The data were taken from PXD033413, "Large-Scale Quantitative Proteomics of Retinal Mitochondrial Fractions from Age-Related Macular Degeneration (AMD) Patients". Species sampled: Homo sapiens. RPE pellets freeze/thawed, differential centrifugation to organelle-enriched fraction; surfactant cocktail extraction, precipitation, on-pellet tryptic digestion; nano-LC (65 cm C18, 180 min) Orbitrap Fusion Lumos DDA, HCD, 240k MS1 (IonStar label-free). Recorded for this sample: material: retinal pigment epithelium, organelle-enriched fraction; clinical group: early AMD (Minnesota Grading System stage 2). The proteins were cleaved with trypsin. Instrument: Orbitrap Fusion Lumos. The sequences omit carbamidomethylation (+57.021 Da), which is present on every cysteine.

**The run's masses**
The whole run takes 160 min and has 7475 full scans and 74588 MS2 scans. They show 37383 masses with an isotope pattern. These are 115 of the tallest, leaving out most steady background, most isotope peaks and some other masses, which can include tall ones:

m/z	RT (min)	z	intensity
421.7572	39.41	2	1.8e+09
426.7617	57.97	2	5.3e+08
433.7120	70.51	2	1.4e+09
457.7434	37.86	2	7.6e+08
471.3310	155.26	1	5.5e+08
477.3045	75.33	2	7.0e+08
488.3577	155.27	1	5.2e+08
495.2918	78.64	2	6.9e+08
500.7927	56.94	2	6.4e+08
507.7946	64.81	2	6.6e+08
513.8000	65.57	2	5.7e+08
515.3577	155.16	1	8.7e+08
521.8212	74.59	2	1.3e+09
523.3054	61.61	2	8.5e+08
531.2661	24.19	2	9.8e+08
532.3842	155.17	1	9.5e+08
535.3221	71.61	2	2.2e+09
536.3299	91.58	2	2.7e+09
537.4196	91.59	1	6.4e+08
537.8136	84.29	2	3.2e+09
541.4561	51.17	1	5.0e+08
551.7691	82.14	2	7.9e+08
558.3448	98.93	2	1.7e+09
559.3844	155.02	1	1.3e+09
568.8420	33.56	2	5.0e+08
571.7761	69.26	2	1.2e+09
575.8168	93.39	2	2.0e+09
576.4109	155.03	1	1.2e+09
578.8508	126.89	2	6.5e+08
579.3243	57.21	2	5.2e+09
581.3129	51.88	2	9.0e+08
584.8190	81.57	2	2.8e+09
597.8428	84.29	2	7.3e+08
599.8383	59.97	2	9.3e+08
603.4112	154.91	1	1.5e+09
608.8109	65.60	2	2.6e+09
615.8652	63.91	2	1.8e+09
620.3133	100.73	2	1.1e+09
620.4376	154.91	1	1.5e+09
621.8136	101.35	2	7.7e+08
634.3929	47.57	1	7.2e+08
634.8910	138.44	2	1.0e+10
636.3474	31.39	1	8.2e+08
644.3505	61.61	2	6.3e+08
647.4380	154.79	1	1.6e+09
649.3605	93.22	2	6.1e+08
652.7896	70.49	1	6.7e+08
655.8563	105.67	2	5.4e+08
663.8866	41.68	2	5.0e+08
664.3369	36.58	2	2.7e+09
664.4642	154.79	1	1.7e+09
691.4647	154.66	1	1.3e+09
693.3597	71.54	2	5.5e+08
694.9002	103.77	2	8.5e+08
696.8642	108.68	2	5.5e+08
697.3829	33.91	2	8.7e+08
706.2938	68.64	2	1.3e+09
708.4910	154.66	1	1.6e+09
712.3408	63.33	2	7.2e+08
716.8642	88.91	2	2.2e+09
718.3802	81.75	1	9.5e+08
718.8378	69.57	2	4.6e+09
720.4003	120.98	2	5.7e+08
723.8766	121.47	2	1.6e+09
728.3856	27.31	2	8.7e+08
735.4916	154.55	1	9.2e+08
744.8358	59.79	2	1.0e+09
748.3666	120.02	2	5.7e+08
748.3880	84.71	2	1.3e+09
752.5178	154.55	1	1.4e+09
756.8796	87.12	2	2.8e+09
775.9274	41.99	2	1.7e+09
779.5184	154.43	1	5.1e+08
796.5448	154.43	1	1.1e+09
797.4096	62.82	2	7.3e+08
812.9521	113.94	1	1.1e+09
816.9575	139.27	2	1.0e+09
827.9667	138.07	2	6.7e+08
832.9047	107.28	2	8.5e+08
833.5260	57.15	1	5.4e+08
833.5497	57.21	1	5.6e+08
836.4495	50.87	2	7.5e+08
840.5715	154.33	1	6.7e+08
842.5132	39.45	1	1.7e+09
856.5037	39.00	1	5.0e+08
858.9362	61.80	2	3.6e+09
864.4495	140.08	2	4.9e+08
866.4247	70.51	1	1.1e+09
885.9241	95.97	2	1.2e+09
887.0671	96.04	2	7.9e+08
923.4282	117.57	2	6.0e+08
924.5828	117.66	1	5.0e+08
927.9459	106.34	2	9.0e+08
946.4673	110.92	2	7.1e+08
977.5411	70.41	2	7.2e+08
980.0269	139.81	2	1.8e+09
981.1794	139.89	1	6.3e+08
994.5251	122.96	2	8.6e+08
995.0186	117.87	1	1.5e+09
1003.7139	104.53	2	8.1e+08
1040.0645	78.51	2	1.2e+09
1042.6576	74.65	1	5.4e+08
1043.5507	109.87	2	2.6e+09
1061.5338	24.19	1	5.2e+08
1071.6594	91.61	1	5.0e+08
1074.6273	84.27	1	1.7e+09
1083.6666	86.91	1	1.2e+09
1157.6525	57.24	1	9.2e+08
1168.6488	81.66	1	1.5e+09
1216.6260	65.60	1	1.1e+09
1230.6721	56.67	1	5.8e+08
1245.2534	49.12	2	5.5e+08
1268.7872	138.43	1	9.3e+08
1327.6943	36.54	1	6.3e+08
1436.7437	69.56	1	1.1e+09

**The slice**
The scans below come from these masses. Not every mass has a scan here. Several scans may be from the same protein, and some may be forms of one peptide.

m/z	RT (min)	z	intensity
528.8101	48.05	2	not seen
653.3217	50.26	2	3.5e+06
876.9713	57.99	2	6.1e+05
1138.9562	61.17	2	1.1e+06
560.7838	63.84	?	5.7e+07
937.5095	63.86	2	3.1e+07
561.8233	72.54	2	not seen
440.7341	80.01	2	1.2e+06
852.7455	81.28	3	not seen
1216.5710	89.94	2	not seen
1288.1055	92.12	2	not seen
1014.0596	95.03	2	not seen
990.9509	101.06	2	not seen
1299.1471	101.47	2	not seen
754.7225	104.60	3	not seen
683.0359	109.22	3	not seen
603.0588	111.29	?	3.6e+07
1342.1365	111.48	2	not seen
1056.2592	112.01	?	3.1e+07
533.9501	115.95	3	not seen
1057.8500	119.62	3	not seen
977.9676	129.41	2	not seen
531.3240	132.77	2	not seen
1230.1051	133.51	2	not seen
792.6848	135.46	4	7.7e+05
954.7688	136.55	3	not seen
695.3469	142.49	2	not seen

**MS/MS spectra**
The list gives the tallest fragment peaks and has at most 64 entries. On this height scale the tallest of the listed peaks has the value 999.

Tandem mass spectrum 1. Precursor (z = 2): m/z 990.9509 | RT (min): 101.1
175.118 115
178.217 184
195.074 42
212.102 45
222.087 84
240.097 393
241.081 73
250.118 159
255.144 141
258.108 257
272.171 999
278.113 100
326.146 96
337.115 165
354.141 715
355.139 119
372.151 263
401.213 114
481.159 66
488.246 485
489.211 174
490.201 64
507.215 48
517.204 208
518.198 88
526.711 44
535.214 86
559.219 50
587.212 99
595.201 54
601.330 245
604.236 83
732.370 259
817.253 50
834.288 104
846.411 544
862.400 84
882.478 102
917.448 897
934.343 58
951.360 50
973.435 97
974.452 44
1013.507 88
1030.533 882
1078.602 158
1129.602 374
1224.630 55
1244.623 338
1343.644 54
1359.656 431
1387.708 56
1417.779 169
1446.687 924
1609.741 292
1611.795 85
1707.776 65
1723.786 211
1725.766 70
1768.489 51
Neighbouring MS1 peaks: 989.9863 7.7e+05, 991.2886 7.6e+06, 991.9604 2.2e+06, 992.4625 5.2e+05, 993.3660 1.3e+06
Assignments:
175.118 y1 +R
272.171 y2 +P
401.213 y3 +E
488.246 y4 +S
601.330 y5 +I
732.370 y6 +M
846.411 y7 +N
917.448 y8 +A
1030.533 y9 +L
1129.602 y10 +V
1244.623 y11 +D
1359.656 y12 +D
1446.687 y13 +S
1609.741 y14 +Y
1723.786 y15 +N
862.400 y15^2+
258.108 b2 +EQ
372.151 b3 +N
535.214 b4 +Y
951.360 b8
255.144 y2-17
1013.507 y9-17
240.097 b2-18
241.081 b2-17
354.141 b3-18
517.204 b4-18
604.236 b5-18
834.288 b7-18
934.343 b8-17
507.215 a4
250.118 int NY-28
278.113 int NY
481.159 int YSDD
Likeliest peptide: EQNYSDDVLANMISEPR - 0.99
Protein: Amyloid-beta precursor protein (APP, P05067)

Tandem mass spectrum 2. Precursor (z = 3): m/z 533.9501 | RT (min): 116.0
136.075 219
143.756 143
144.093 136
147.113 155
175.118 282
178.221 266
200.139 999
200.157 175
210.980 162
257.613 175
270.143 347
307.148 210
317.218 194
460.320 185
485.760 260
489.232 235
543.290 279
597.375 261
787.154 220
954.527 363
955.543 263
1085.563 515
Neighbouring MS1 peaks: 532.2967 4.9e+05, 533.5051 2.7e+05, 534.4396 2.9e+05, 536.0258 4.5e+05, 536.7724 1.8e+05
Assignments:
147.113 y1 +K
460.320 y4 +TVL
597.375 y5 +H
954.527 y8 +DEI
1085.563 y9 +M
543.290 y9^2+
200.139 a2
Likeliest peptide: NLSTVMDEIHTVLK - 0.90
Protein: Cell division cycle and apoptosis regulator protein 1 (CCAR1, Q8IX12)

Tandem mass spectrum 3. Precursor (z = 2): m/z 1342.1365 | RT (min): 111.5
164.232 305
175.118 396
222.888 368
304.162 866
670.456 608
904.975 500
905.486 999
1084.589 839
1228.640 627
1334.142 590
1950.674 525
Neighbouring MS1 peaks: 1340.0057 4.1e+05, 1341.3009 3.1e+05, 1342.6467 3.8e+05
Assignments:
175.118 y1 +R
304.162 y2 +E
1084.589 y9
1228.640 y11 +GS
Likeliest peptide: TGDVQTASYCMLQGSPLDVLKDER - 0.60
Protein: GATOR2 complex protein MIOS (MIOS, Q9NXC5), if the peptide is right

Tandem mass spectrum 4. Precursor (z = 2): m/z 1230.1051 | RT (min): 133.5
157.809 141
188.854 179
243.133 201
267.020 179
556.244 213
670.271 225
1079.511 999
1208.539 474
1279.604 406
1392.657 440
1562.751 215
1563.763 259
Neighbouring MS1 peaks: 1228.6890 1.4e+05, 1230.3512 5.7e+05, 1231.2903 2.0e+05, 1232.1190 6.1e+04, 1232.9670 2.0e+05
Assignments:
670.271 y5
1079.511 y9
1208.539 y10 +E
1279.604 y11 +A
1392.657 y12 +L
1562.751 y14 +GL
243.133 b2 +LE
1563.763 y14 isotope
Likeliest peptide: LEVPTDGNAGLLAEPQIAMFCGR - 0.90
Protein: Amyloid-beta precursor protein (APP, P05067)

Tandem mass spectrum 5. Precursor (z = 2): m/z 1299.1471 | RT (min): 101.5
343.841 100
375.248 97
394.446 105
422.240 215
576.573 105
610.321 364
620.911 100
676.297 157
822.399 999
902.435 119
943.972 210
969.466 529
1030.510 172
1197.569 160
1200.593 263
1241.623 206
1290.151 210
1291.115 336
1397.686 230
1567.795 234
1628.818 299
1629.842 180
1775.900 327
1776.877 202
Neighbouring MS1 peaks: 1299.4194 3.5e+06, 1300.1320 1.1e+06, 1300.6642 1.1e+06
Assignments:
422.240 y3 +FQK
610.321 y5 +ST
822.399 y7 +PD
969.466 y8 +F
1197.569 y10 +EV
1397.686 y12 +VT
1567.795 y14 +GL
902.435 b9
1030.510 b10 +Q
1200.593 b12 +GL
1628.818 b16
1775.900 b17 +F
1290.151 prec-18^2+
676.297 int PDSTFQ
Likeliest peptide: KLTAGEACAQGLVTEVFPDSTFQK - 0.90
Protein: Enoyl-CoA delta isomerase 2 (ECI2, O75521)

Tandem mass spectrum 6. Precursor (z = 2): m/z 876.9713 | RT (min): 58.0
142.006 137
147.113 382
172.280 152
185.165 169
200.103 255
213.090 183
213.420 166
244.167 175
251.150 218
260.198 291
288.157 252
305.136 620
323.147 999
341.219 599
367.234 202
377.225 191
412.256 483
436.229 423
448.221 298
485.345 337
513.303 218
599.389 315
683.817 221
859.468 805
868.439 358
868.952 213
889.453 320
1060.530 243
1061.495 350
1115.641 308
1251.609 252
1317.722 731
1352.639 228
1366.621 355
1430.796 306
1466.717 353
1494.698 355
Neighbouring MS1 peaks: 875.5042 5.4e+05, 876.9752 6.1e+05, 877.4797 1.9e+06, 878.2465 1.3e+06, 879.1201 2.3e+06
Assignments:
147.113 y1 +K
485.345 y4 +PLK
599.389 y5 +N
1115.641 y10
1317.722 y12 +SD
1430.796 y13 +L
323.147 b3 +GQH
436.229 b4 +L
305.136 b3-18
Likeliest peptide: GQHLSDAFAQVNPLKK - 0.90
Protein: Glutathione S-transferase theta-1 (GSTT1, P30711)

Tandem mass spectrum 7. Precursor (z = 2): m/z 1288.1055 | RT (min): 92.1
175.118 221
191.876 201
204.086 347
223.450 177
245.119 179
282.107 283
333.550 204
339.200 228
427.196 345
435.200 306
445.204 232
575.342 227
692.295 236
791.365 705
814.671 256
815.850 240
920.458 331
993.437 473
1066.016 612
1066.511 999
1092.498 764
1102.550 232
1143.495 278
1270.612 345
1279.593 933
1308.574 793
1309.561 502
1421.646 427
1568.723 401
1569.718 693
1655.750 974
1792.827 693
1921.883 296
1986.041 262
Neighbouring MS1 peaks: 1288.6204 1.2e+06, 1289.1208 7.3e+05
Assignments:
175.118 y1 +R
435.200 y3 +ME
692.295 y5 +QE
791.365 y6 +V
993.437 y8 +SD
1092.498 y9 +V
1308.574 y11 +TD
1421.646 y12 +L
1568.723 y13 +F
1655.750 y14 +S
1792.827 y15 +H
1066.016 y18^2+ +PIQ
445.204 b5
920.458 b9
427.196 b5-18
1279.593 prec-17^2+
339.200 int PIQ
1066.511 y18^2+ isotope
1569.718 y13 isotope
Likeliest peptide: GAQSTPIQHSFLTDVSDVQEMER - 0.99
Protein: Coiled-coil domain-containing protein 28A (CCDC28A, Q8IWP9)

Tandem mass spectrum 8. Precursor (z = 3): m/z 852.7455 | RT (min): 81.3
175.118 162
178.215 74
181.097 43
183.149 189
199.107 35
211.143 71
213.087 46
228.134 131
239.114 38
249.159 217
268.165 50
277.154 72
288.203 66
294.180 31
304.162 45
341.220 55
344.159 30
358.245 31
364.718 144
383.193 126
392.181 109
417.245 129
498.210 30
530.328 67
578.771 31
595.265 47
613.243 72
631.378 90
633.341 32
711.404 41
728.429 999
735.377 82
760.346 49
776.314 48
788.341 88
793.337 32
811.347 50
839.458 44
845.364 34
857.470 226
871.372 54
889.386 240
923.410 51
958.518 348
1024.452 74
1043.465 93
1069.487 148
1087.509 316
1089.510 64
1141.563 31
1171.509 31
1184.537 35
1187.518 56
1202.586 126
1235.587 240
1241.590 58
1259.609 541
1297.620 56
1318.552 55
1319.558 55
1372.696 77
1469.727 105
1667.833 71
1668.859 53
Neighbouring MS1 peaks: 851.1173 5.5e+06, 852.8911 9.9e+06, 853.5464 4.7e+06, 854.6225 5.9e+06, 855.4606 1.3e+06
Assignments:
175.118 y1 +R
304.162 y2 +E
417.245 y3 +I
530.328 y4 +I
631.378 y5 +T
728.429 y6 +P
364.718 y6^2+
857.470 y7 +E
958.518 y8 +T
1202.586 y10 +DE
1259.609 y11 +G
1372.696 y12 +I
735.377 y13^2+ +P
1667.833 y15 +PT
277.154 b2 +LY
392.181 b3 +D
788.341 b6 +MQH
889.386 b7 +T
1184.537 b10 +PTP
1297.620 b11 +I
711.404 y6-17
839.458 y7-18
1241.590 y11-18
871.372 b7-18
249.159 a2
760.346 a6
181.097 int TP-18
183.149 int PI-28
199.107 int TP
211.143 int PI
239.114 int HT
268.165 int PIG
383.193 int PIGD
498.210 int MQHT
Likeliest peptide: LYDMQHTPTPIGDETEPTIIER - 0.99
Protein: GATOR2 complex protein MIOS (MIOS, Q9NXC5)

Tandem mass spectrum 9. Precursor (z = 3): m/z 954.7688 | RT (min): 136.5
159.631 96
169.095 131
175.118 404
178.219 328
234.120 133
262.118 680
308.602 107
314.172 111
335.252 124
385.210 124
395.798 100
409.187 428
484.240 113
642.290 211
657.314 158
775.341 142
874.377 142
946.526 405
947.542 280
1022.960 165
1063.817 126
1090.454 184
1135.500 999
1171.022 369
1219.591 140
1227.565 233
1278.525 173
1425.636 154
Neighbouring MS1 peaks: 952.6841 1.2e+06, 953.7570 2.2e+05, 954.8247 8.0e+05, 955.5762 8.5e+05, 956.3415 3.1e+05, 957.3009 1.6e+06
Assignments:
175.118 y1 +R
642.290 y6
874.377 y8 +TM
1090.454 y10 +SE
1278.525 y12 +ST
1135.500 y21^2+
1171.022 y22^2+ +A
1227.565 y23^2+ +L
262.118 b2 +FN
409.187 b3 +F
234.120 a2
169.095 int AP
484.240 int PAVSE
Likeliest peptide: FNFLAPELPAVSEFSTSETMGHSADR plus a sodium ion in place of a proton (+21.982 Da), site not determined - 0.40
Protein: Trifunctional enzyme subunit beta, mitochondrial (HADHB, P55084), if the peptide is right

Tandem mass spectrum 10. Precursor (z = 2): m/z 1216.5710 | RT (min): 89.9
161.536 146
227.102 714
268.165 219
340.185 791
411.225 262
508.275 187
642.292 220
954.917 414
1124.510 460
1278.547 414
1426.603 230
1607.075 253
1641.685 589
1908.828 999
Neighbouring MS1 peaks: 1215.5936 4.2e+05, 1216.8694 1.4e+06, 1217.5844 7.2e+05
Assignments:
642.292 y6
1278.547 y12
1641.685 y15 +SEF
1908.828 y18 +PAV
954.917 y18^2+
1124.510 y21^2+ +PEL
411.225 b4
227.102 int PE
268.165 int PAV
340.185 int PEL
508.275 int PELPA
Likeliest peptide: LAPELPAVSEFSTSETMGHSADR - 0.90
Protein: Trifunctional enzyme subunit beta, mitochondrial (HADHB, P55084)

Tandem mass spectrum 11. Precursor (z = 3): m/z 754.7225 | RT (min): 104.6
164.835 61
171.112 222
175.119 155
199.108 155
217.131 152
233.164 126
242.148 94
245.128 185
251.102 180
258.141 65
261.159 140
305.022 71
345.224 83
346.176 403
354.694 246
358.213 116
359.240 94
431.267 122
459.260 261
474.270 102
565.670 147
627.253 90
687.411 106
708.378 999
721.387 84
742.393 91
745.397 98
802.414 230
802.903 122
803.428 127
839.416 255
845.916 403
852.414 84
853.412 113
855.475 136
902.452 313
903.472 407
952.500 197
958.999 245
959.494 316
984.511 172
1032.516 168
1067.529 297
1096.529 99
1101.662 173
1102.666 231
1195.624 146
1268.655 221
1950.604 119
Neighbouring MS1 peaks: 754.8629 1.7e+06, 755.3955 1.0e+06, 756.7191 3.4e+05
Assignments:
175.119 y1 +R
359.240 y3 +LA
474.270 y4 +D
708.378 y6 +PH
354.694 y6^2+
839.416 y7 +M
952.500 y8 +L
845.916 y15^2+
902.452 y16^2+ +L
958.999 y17^2+ +L
1032.516 y18^2+ +F
199.108 b2 +TP
346.176 b3 +F
459.260 b4 +L
1067.529 b10
1195.624 b11 +K
171.112 a2
431.267 a4
217.131 int PF-28
233.164 int FL-28
245.128 int PF
251.102 int SY
261.159 int FL
358.213 int PFL
959.494 y17^2+ isotope
Likeliest peptide: TPFLLSGTSYKDLMPHDLAR - 0.99
Protein: Trifunctional enzyme subunit beta, mitochondrial (HADHB, P55084)

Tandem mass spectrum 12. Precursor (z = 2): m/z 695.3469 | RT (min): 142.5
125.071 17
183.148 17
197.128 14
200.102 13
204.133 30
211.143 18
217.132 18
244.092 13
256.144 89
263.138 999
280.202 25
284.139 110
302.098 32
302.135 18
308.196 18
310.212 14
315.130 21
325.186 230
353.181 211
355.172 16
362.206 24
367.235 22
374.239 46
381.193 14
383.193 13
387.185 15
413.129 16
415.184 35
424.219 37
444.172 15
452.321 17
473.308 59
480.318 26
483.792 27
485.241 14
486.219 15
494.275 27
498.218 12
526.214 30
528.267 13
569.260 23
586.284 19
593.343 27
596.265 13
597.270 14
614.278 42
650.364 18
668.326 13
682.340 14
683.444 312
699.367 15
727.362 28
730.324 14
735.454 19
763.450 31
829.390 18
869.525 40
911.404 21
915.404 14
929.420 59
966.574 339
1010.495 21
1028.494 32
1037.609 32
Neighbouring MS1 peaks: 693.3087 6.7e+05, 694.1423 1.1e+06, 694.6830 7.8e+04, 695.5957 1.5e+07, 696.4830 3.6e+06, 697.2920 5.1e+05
Assignments:
263.138 y2 +PF
362.206 y3 +V
200.102 b2 +AQ
315.130 b3 +D
444.172 b4 +E
614.278 b6 +GL
727.362 b7 +L
929.420 b9 +SD
1028.494 b10 +V
596.265 b6-18
911.404 b9-18
586.284 a6
699.367 a7
302.098 int DEG
302.135 int SDV
415.184 int DEGL
Likeliest peptide: AQDEGLLSDVVPF - 0.99
Protein: Trifunctional enzyme subunit beta, mitochondrial (HADHB, P55084)

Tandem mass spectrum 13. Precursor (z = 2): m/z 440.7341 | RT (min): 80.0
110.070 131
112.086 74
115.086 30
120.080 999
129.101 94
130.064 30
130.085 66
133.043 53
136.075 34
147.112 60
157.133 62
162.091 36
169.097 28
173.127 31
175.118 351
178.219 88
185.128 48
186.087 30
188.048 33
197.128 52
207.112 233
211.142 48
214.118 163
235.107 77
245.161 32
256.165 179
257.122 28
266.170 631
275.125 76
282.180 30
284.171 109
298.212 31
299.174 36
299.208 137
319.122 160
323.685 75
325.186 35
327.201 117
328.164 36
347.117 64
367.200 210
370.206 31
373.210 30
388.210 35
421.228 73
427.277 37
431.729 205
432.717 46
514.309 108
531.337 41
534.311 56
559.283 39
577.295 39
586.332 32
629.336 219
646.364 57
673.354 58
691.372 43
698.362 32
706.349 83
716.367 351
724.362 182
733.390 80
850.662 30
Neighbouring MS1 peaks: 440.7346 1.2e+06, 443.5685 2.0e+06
Assignments:
175.118 y1 +R
531.337 y4 +RSL
266.170 y4^2+
646.364 y5 +D
323.685 y5^2+
733.390 y6 +S
367.200 y6^2+
235.107 b2 +FS
706.349 b6
514.309 y4-17
629.336 y5-17
716.367 y6-17
207.112 a2
431.729 prec-18^2+
112.086 immonium R-17
120.080 immonium F
Likeliest peptide: FSDRSLR - 0.85
Protein: Tartrate-resistant acid phosphatase type 5 (ACP5, P13686)

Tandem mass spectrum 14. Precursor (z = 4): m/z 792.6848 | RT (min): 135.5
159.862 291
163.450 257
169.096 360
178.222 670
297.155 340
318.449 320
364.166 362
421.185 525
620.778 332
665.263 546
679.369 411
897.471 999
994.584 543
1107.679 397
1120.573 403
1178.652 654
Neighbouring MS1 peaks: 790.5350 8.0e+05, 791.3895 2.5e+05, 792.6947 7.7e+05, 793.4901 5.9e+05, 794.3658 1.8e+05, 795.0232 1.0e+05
Assignments:
897.471 y8
1178.652 y11 +PAL
994.584 b9
1107.679 b10 +L
297.155 int QPA
Likeliest peptide: RIINLGPVMLISEEQPAQPALPIQPEGTR - 0.60
Protein: Type 2 phosphatidylinositol 4,5-bisphosphate 4-phosphatase (PIP4P2, Q8N4L2), if the peptide is right

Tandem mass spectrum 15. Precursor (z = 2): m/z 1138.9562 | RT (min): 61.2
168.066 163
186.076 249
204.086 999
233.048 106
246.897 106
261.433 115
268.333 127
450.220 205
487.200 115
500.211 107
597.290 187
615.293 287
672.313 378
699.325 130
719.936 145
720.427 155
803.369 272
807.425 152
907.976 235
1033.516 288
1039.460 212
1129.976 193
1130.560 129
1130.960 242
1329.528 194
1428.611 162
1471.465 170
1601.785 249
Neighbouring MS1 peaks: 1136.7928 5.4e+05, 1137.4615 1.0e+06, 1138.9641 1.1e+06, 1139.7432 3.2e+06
Assignments:
450.220 y4
597.290 y5 +F
807.425 y7 +PL
1329.528 y11
1428.611 y12 +V
Likeliest peptide: EAGMYHCVCCDSPLFSSEK - 0.90
Protein: Methionine-R-sulfoxide reductase B2, mitochondrial (MSRB2, Q9Y3D2)

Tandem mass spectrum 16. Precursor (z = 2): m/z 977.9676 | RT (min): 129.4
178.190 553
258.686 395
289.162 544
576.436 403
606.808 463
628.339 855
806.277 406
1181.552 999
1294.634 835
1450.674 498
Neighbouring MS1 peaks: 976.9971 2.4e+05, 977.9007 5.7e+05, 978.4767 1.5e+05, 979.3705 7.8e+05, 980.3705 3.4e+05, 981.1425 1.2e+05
Assignments:
289.162 y3 +GGR
628.339 y6 +PLE
1181.552 y10
1294.634 y11 +L
Likeliest peptide: SSCVNILENFYPLEGGR - 0.90
Protein: ABC-type oligopeptide transporter ABCB9 (ABCB9, Q9NP78)

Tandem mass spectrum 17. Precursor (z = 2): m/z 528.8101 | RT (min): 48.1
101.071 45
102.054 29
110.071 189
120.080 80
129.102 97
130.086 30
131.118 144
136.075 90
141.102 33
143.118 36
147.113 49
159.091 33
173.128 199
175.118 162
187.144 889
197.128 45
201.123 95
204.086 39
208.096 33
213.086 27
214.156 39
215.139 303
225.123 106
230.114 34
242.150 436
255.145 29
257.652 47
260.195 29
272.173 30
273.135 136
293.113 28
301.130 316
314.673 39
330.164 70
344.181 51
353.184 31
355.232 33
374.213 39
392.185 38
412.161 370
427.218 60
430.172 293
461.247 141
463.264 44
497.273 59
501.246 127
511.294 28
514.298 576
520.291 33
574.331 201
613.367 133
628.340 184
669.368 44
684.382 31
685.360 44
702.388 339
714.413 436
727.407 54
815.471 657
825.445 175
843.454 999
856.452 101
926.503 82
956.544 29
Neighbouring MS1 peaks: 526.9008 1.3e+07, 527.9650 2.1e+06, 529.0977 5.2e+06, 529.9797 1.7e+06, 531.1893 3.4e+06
Assignments:
175.118 y1 +R
374.213 y3 +AQ
461.247 y4 +S
574.331 y5 +L
702.388 y6 +Q
815.471 y7 +I
242.150 b2 +LQ
355.232 b3 +I
684.382 y6-18
685.360 y6-17
926.503 y8-17
463.264 y8-18^2+
225.123 b2-17
214.156 a2
101.071 immonium Q
Likeliest peptide: LQIQLSAQR - 0.99
Protein: Protein LRATD2 (LRATD2, Q96KN1)
Further peaks fit a co-eluting peptide: TLETVPLER (2+), giving b2 215.139, b3 344.181, y4 514.298, y5 613.367, y6 714.413, y7 843.454, y8 956.544

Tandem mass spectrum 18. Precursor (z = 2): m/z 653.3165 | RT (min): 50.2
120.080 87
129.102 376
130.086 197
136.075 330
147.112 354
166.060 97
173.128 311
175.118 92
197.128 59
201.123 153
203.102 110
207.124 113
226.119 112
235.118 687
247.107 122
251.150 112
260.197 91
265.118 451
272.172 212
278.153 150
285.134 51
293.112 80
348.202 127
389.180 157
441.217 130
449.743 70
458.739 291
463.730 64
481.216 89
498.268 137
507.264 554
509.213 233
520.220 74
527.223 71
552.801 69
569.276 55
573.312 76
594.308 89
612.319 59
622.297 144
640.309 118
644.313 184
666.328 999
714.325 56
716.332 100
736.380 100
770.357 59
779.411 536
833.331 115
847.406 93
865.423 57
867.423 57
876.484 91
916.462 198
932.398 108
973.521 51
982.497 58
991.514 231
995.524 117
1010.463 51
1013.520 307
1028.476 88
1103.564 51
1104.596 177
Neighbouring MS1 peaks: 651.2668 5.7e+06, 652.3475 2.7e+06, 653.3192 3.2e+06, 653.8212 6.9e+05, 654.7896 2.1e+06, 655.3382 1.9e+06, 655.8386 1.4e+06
Assignments:
147.112 y1 +K
278.153 y2 +M
441.217 y3 +Y
569.276 y4 +Q
666.328 y5 +P
779.411 y6 +L
916.462 y7 +H
458.739 y7^2+
1013.520 y8 +P
507.264 y8^2+
293.112 b2 +EY
527.223 b4 +PH
640.309 b5 +L
865.423 b7 +PQ
1028.476 b8 +Y
129.102 y1-18
130.086 y1-17
509.213 b4-18
622.297 b5-18
847.406 b7-18
1010.463 b8-18
265.118 a2
644.313 prec-18^2+
207.124 int PH-28
226.119 int PQ
235.118 int PH
251.150 int HL
348.202 int PHL
389.180 int PQY
520.220 int PQYM
573.312 int PHLPQ
736.380 int PHLPQY
136.075 immonium Y
Likeliest peptide: EYPHLPQYMK - 0.99
Protein: Collagen alpha-1(VIII) chain (COL8A1, P27658)

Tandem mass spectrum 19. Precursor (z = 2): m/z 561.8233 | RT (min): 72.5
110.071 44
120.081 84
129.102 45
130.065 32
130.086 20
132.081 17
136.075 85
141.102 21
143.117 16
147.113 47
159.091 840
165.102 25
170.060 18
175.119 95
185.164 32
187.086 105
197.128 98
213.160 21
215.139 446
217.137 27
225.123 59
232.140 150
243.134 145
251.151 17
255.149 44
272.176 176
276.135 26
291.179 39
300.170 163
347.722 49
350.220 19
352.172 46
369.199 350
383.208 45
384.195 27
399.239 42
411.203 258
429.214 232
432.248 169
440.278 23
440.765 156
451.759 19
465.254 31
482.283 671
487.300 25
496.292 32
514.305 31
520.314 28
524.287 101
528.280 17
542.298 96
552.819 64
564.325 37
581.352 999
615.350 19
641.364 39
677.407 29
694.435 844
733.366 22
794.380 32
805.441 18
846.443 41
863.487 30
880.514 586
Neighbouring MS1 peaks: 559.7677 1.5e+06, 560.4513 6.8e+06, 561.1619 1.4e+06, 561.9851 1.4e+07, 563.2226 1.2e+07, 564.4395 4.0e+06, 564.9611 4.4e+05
Assignments:
175.119 y1 +R
232.140 y2 +G
369.199 y3 +H
482.283 y4 +I
581.352 y5 +V
291.179 y5^2+
694.435 y6 +L
347.722 y6^2+
880.514 y7 +W
440.765 y7^2+
243.134 b2 +EL
429.214 b3 +W
542.298 b4 +L
641.364 b5 +V
352.172 y3-17
465.254 y4-17
564.325 y5-17
677.407 y6-17
863.487 y7-17
432.248 y7-17^2+
225.123 b2-18
411.203 b3-18
524.287 b4-18
215.139 a2
514.305 a4
552.819 prec-18^2+
185.164 int LV-28
213.160 int LV
251.151 int IH
272.176 int LW-28
300.170 int LW
350.220 int VIH
399.239 int WLV
110.071 immonium H
159.091 immonium W
Likeliest peptide: ELWLVIHGR - 0.99
Protein: Cytochrome b5 type B (CYB5B, O43169)

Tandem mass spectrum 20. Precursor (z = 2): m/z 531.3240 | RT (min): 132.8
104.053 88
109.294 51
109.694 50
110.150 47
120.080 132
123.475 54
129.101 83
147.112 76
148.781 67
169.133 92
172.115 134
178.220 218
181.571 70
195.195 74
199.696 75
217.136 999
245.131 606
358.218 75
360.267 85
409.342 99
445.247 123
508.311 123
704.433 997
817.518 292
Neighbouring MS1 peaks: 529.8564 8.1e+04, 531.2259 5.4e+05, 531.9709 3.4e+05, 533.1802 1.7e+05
Assignments:
147.112 y1 +K
508.311 y4 +FTL
704.433 y6 +PV
817.518 y7 +L
245.131 b2 +ML
358.218 b3 +L
129.101 y1-18
217.136 a2
445.247 int PVFT
104.053 immonium M
120.080 immonium F
Likeliest peptide: MLLPVFTLK - 0.99
Protein: BBSome complex member BBS2 (BBS2, Q9BXC9)

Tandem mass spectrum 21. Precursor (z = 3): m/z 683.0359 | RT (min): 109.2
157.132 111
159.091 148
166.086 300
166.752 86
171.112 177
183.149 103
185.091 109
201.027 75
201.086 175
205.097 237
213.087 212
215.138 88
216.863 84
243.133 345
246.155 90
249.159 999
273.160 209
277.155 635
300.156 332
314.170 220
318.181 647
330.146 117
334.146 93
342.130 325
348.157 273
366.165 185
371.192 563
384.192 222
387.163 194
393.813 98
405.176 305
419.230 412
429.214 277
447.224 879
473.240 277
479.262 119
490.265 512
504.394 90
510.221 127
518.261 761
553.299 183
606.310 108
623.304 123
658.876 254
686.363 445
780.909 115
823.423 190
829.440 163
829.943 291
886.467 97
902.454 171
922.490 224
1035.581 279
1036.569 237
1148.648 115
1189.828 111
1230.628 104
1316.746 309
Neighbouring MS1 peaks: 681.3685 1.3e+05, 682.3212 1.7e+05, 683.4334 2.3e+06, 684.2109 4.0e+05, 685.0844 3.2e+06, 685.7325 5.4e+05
Assignments:
686.363 y6
823.423 y7 +H
922.490 y8 +V
1035.581 y9 +I
1148.648 y10 +I
1316.746 y12 +PA
658.876 y12^2+
780.909 y14^2+ +DE
829.440 y15^2+ +P
553.299 y15^3+
277.155 b2 +YI
249.159 a2
342.130 int PDE
510.221 int PDEPA
623.304 int PDEPAI
159.091 immonium W
829.943 y15^2+ isotope
Likeliest peptide: YILPDEPAIIVHPNWAAK - 0.99
Protein: Cell division cycle and apoptosis regulator protein 1 (CCAR1, Q8IX12)

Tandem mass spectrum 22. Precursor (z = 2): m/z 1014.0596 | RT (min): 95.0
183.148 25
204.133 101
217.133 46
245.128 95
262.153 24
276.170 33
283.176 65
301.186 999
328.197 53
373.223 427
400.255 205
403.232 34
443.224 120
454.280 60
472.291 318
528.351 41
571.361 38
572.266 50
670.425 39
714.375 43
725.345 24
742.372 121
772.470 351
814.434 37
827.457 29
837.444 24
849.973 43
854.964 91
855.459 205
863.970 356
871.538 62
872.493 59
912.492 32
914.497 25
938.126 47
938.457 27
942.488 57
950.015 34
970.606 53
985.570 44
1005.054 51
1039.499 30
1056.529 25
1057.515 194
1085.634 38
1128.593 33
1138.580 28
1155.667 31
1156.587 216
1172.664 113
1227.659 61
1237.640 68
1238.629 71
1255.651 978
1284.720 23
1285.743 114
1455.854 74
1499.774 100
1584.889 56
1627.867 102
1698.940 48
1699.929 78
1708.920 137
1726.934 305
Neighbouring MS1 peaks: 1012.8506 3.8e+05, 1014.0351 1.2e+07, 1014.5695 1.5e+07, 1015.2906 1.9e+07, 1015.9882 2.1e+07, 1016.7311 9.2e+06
Assignments:
204.133 y2 +GK
301.186 y3 +P
400.255 y4 +V
528.351 y5 +K
772.470 y7 +PF
871.538 y8 +V
970.606 y9 +V
1085.634 y10 +D
1172.664 y11 +S
1285.743 y12 +L
1455.854 y14 +GL
1584.889 y15 +E
1699.929 y16 +D
914.497 y17^2+ +Q
950.015 y18^2+ +A
328.197 b3 +KAQ
443.224 b4 +D
572.266 b5 +E
742.372 b7 +GL
855.459 b8 +L
942.488 b9 +S
1057.515 b10 +D
1156.587 b11 +V
1255.651 b12 +V
1499.774 b14 +PF
1627.867 b15 +K
814.434 b15^2+
1726.934 b16 +V
863.970 b16^2+
912.492 b17^2+ +P
283.176 y3-18
725.345 b7-17
837.444 b8-18
1039.499 b10-18
1138.580 b11-18
1237.640 b12-18
1238.629 b12-17
1708.920 b16-18
854.964 b16-18^2+
714.375 a7
827.457 a8
1128.593 a11
1227.659 a12
1698.940 a16
1005.054 prec-18^2+
217.133 int PF-28
245.128 int PF
276.170 int FK
373.223 int PFK
472.291 int VPFK
Likeliest peptide: KAQDEGLLSDVVPFKVPGK - 0.99
Protein: Trifunctional enzyme subunit beta, mitochondrial (HADHB, P55084)

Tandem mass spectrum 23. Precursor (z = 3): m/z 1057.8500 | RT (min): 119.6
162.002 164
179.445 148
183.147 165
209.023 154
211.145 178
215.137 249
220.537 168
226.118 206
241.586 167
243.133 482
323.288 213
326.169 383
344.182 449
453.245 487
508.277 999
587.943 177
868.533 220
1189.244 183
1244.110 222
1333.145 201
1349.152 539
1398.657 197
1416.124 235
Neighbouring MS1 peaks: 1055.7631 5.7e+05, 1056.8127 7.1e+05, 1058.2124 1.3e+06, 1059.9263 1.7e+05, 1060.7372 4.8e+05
Assignments:
508.277 y4
1244.110 y20^2+
1349.152 y22^2+ +PL
243.133 b2 +LE
344.182 b3 +T
326.169 b3-18
215.137 a2
211.145 int PL
Likeliest peptide: LETMPLYLEDDIRPDIKDDIYDPTYK - 0.60
Protein: Stearoyl-CoA desaturase (SCD, O00767), if the peptide is right

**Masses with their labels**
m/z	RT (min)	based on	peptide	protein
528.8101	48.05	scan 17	LQIQLSAQR	LRATD2
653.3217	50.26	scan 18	EYPHLPQYMK	COL8A1
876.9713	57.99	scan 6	GQHLSDAFAQVNPLKK	GSTT1
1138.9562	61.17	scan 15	EAGMYHCVCCDSPLFSSEK	MSRB2
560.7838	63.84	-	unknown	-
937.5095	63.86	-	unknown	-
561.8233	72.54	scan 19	ELWLVIHGR	CYB5B
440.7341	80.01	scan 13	FSDRSLR	ACP5
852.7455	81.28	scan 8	LYDMQHTPTPIGDETEPTIIER	MIOS
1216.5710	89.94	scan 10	LAPELPAVSEFSTSETMGHSADR	HADHB
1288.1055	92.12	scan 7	GAQSTPIQHSFLTDVSDVQEMER	CCDC28A
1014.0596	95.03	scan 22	KAQDEGLLSDVVPFKVPGK	HADHB
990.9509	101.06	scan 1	EQNYSDDVLANMISEPR	APP
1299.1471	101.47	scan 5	KLTAGEACAQGLVTEVFPDSTFQK	ECI2
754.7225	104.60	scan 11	TPFLLSGTSYKDLMPHDLAR	HADHB
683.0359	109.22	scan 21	YILPDEPAIIVHPNWAAK	CCAR1
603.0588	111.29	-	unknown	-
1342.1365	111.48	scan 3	TGDVQTASYCMLQGSPLDVLKDER (uncertain)	MIOS, if the peptide is right
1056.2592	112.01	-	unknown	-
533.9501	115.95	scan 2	NLSTVMDEIHTVLK	CCAR1
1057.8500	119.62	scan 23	LETMPLYLEDDIRPDIKDDIYDPTYK (uncertain)	SCD, if the peptide is right
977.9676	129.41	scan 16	SSCVNILENFYPLEGGR	ABCB9
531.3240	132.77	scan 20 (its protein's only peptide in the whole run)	MLLPVFTLK	BBS2 (rests on one peptide)
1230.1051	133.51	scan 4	LEVPTDGNAGLLAEPQIAMFCGR	APP
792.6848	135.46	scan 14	RIINLGPVMLISEEQPAQPALPIQPEGTR (uncertain)	PIP4P2, if the peptide is right
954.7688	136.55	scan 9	FNFLAPELPAVSEFSTSETMGHSADR and a sodium ion in place of a proton (+21.982 Da), position not fixed by the fragments (only a guess)	HADHB, if the peptide is right
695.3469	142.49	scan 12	AQDEGLLSDVVPF	HADHB

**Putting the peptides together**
- Scans 1 and 4: 2 peptides of Amyloid-beta precursor protein (APP, P05067). These scans cover residues 18-40 and 569-585 of its 770 residues.
- Scans 2 and 21: 2 peptides of Cell division cycle and apoptosis regulator protein 1 (CCAR1, Q8IX12). These scans cover residues 721-738 and 1117-1130 of its 1150 residues.
- Scans 10, 11, 12 and 22: 4 peptides of Trifunctional enzyme subunit beta, mitochondrial (HADHB, P55084). These scans cover residues 62-81, 207-229 and 254-272 of its 474 residues. Scan 9 may belong here too.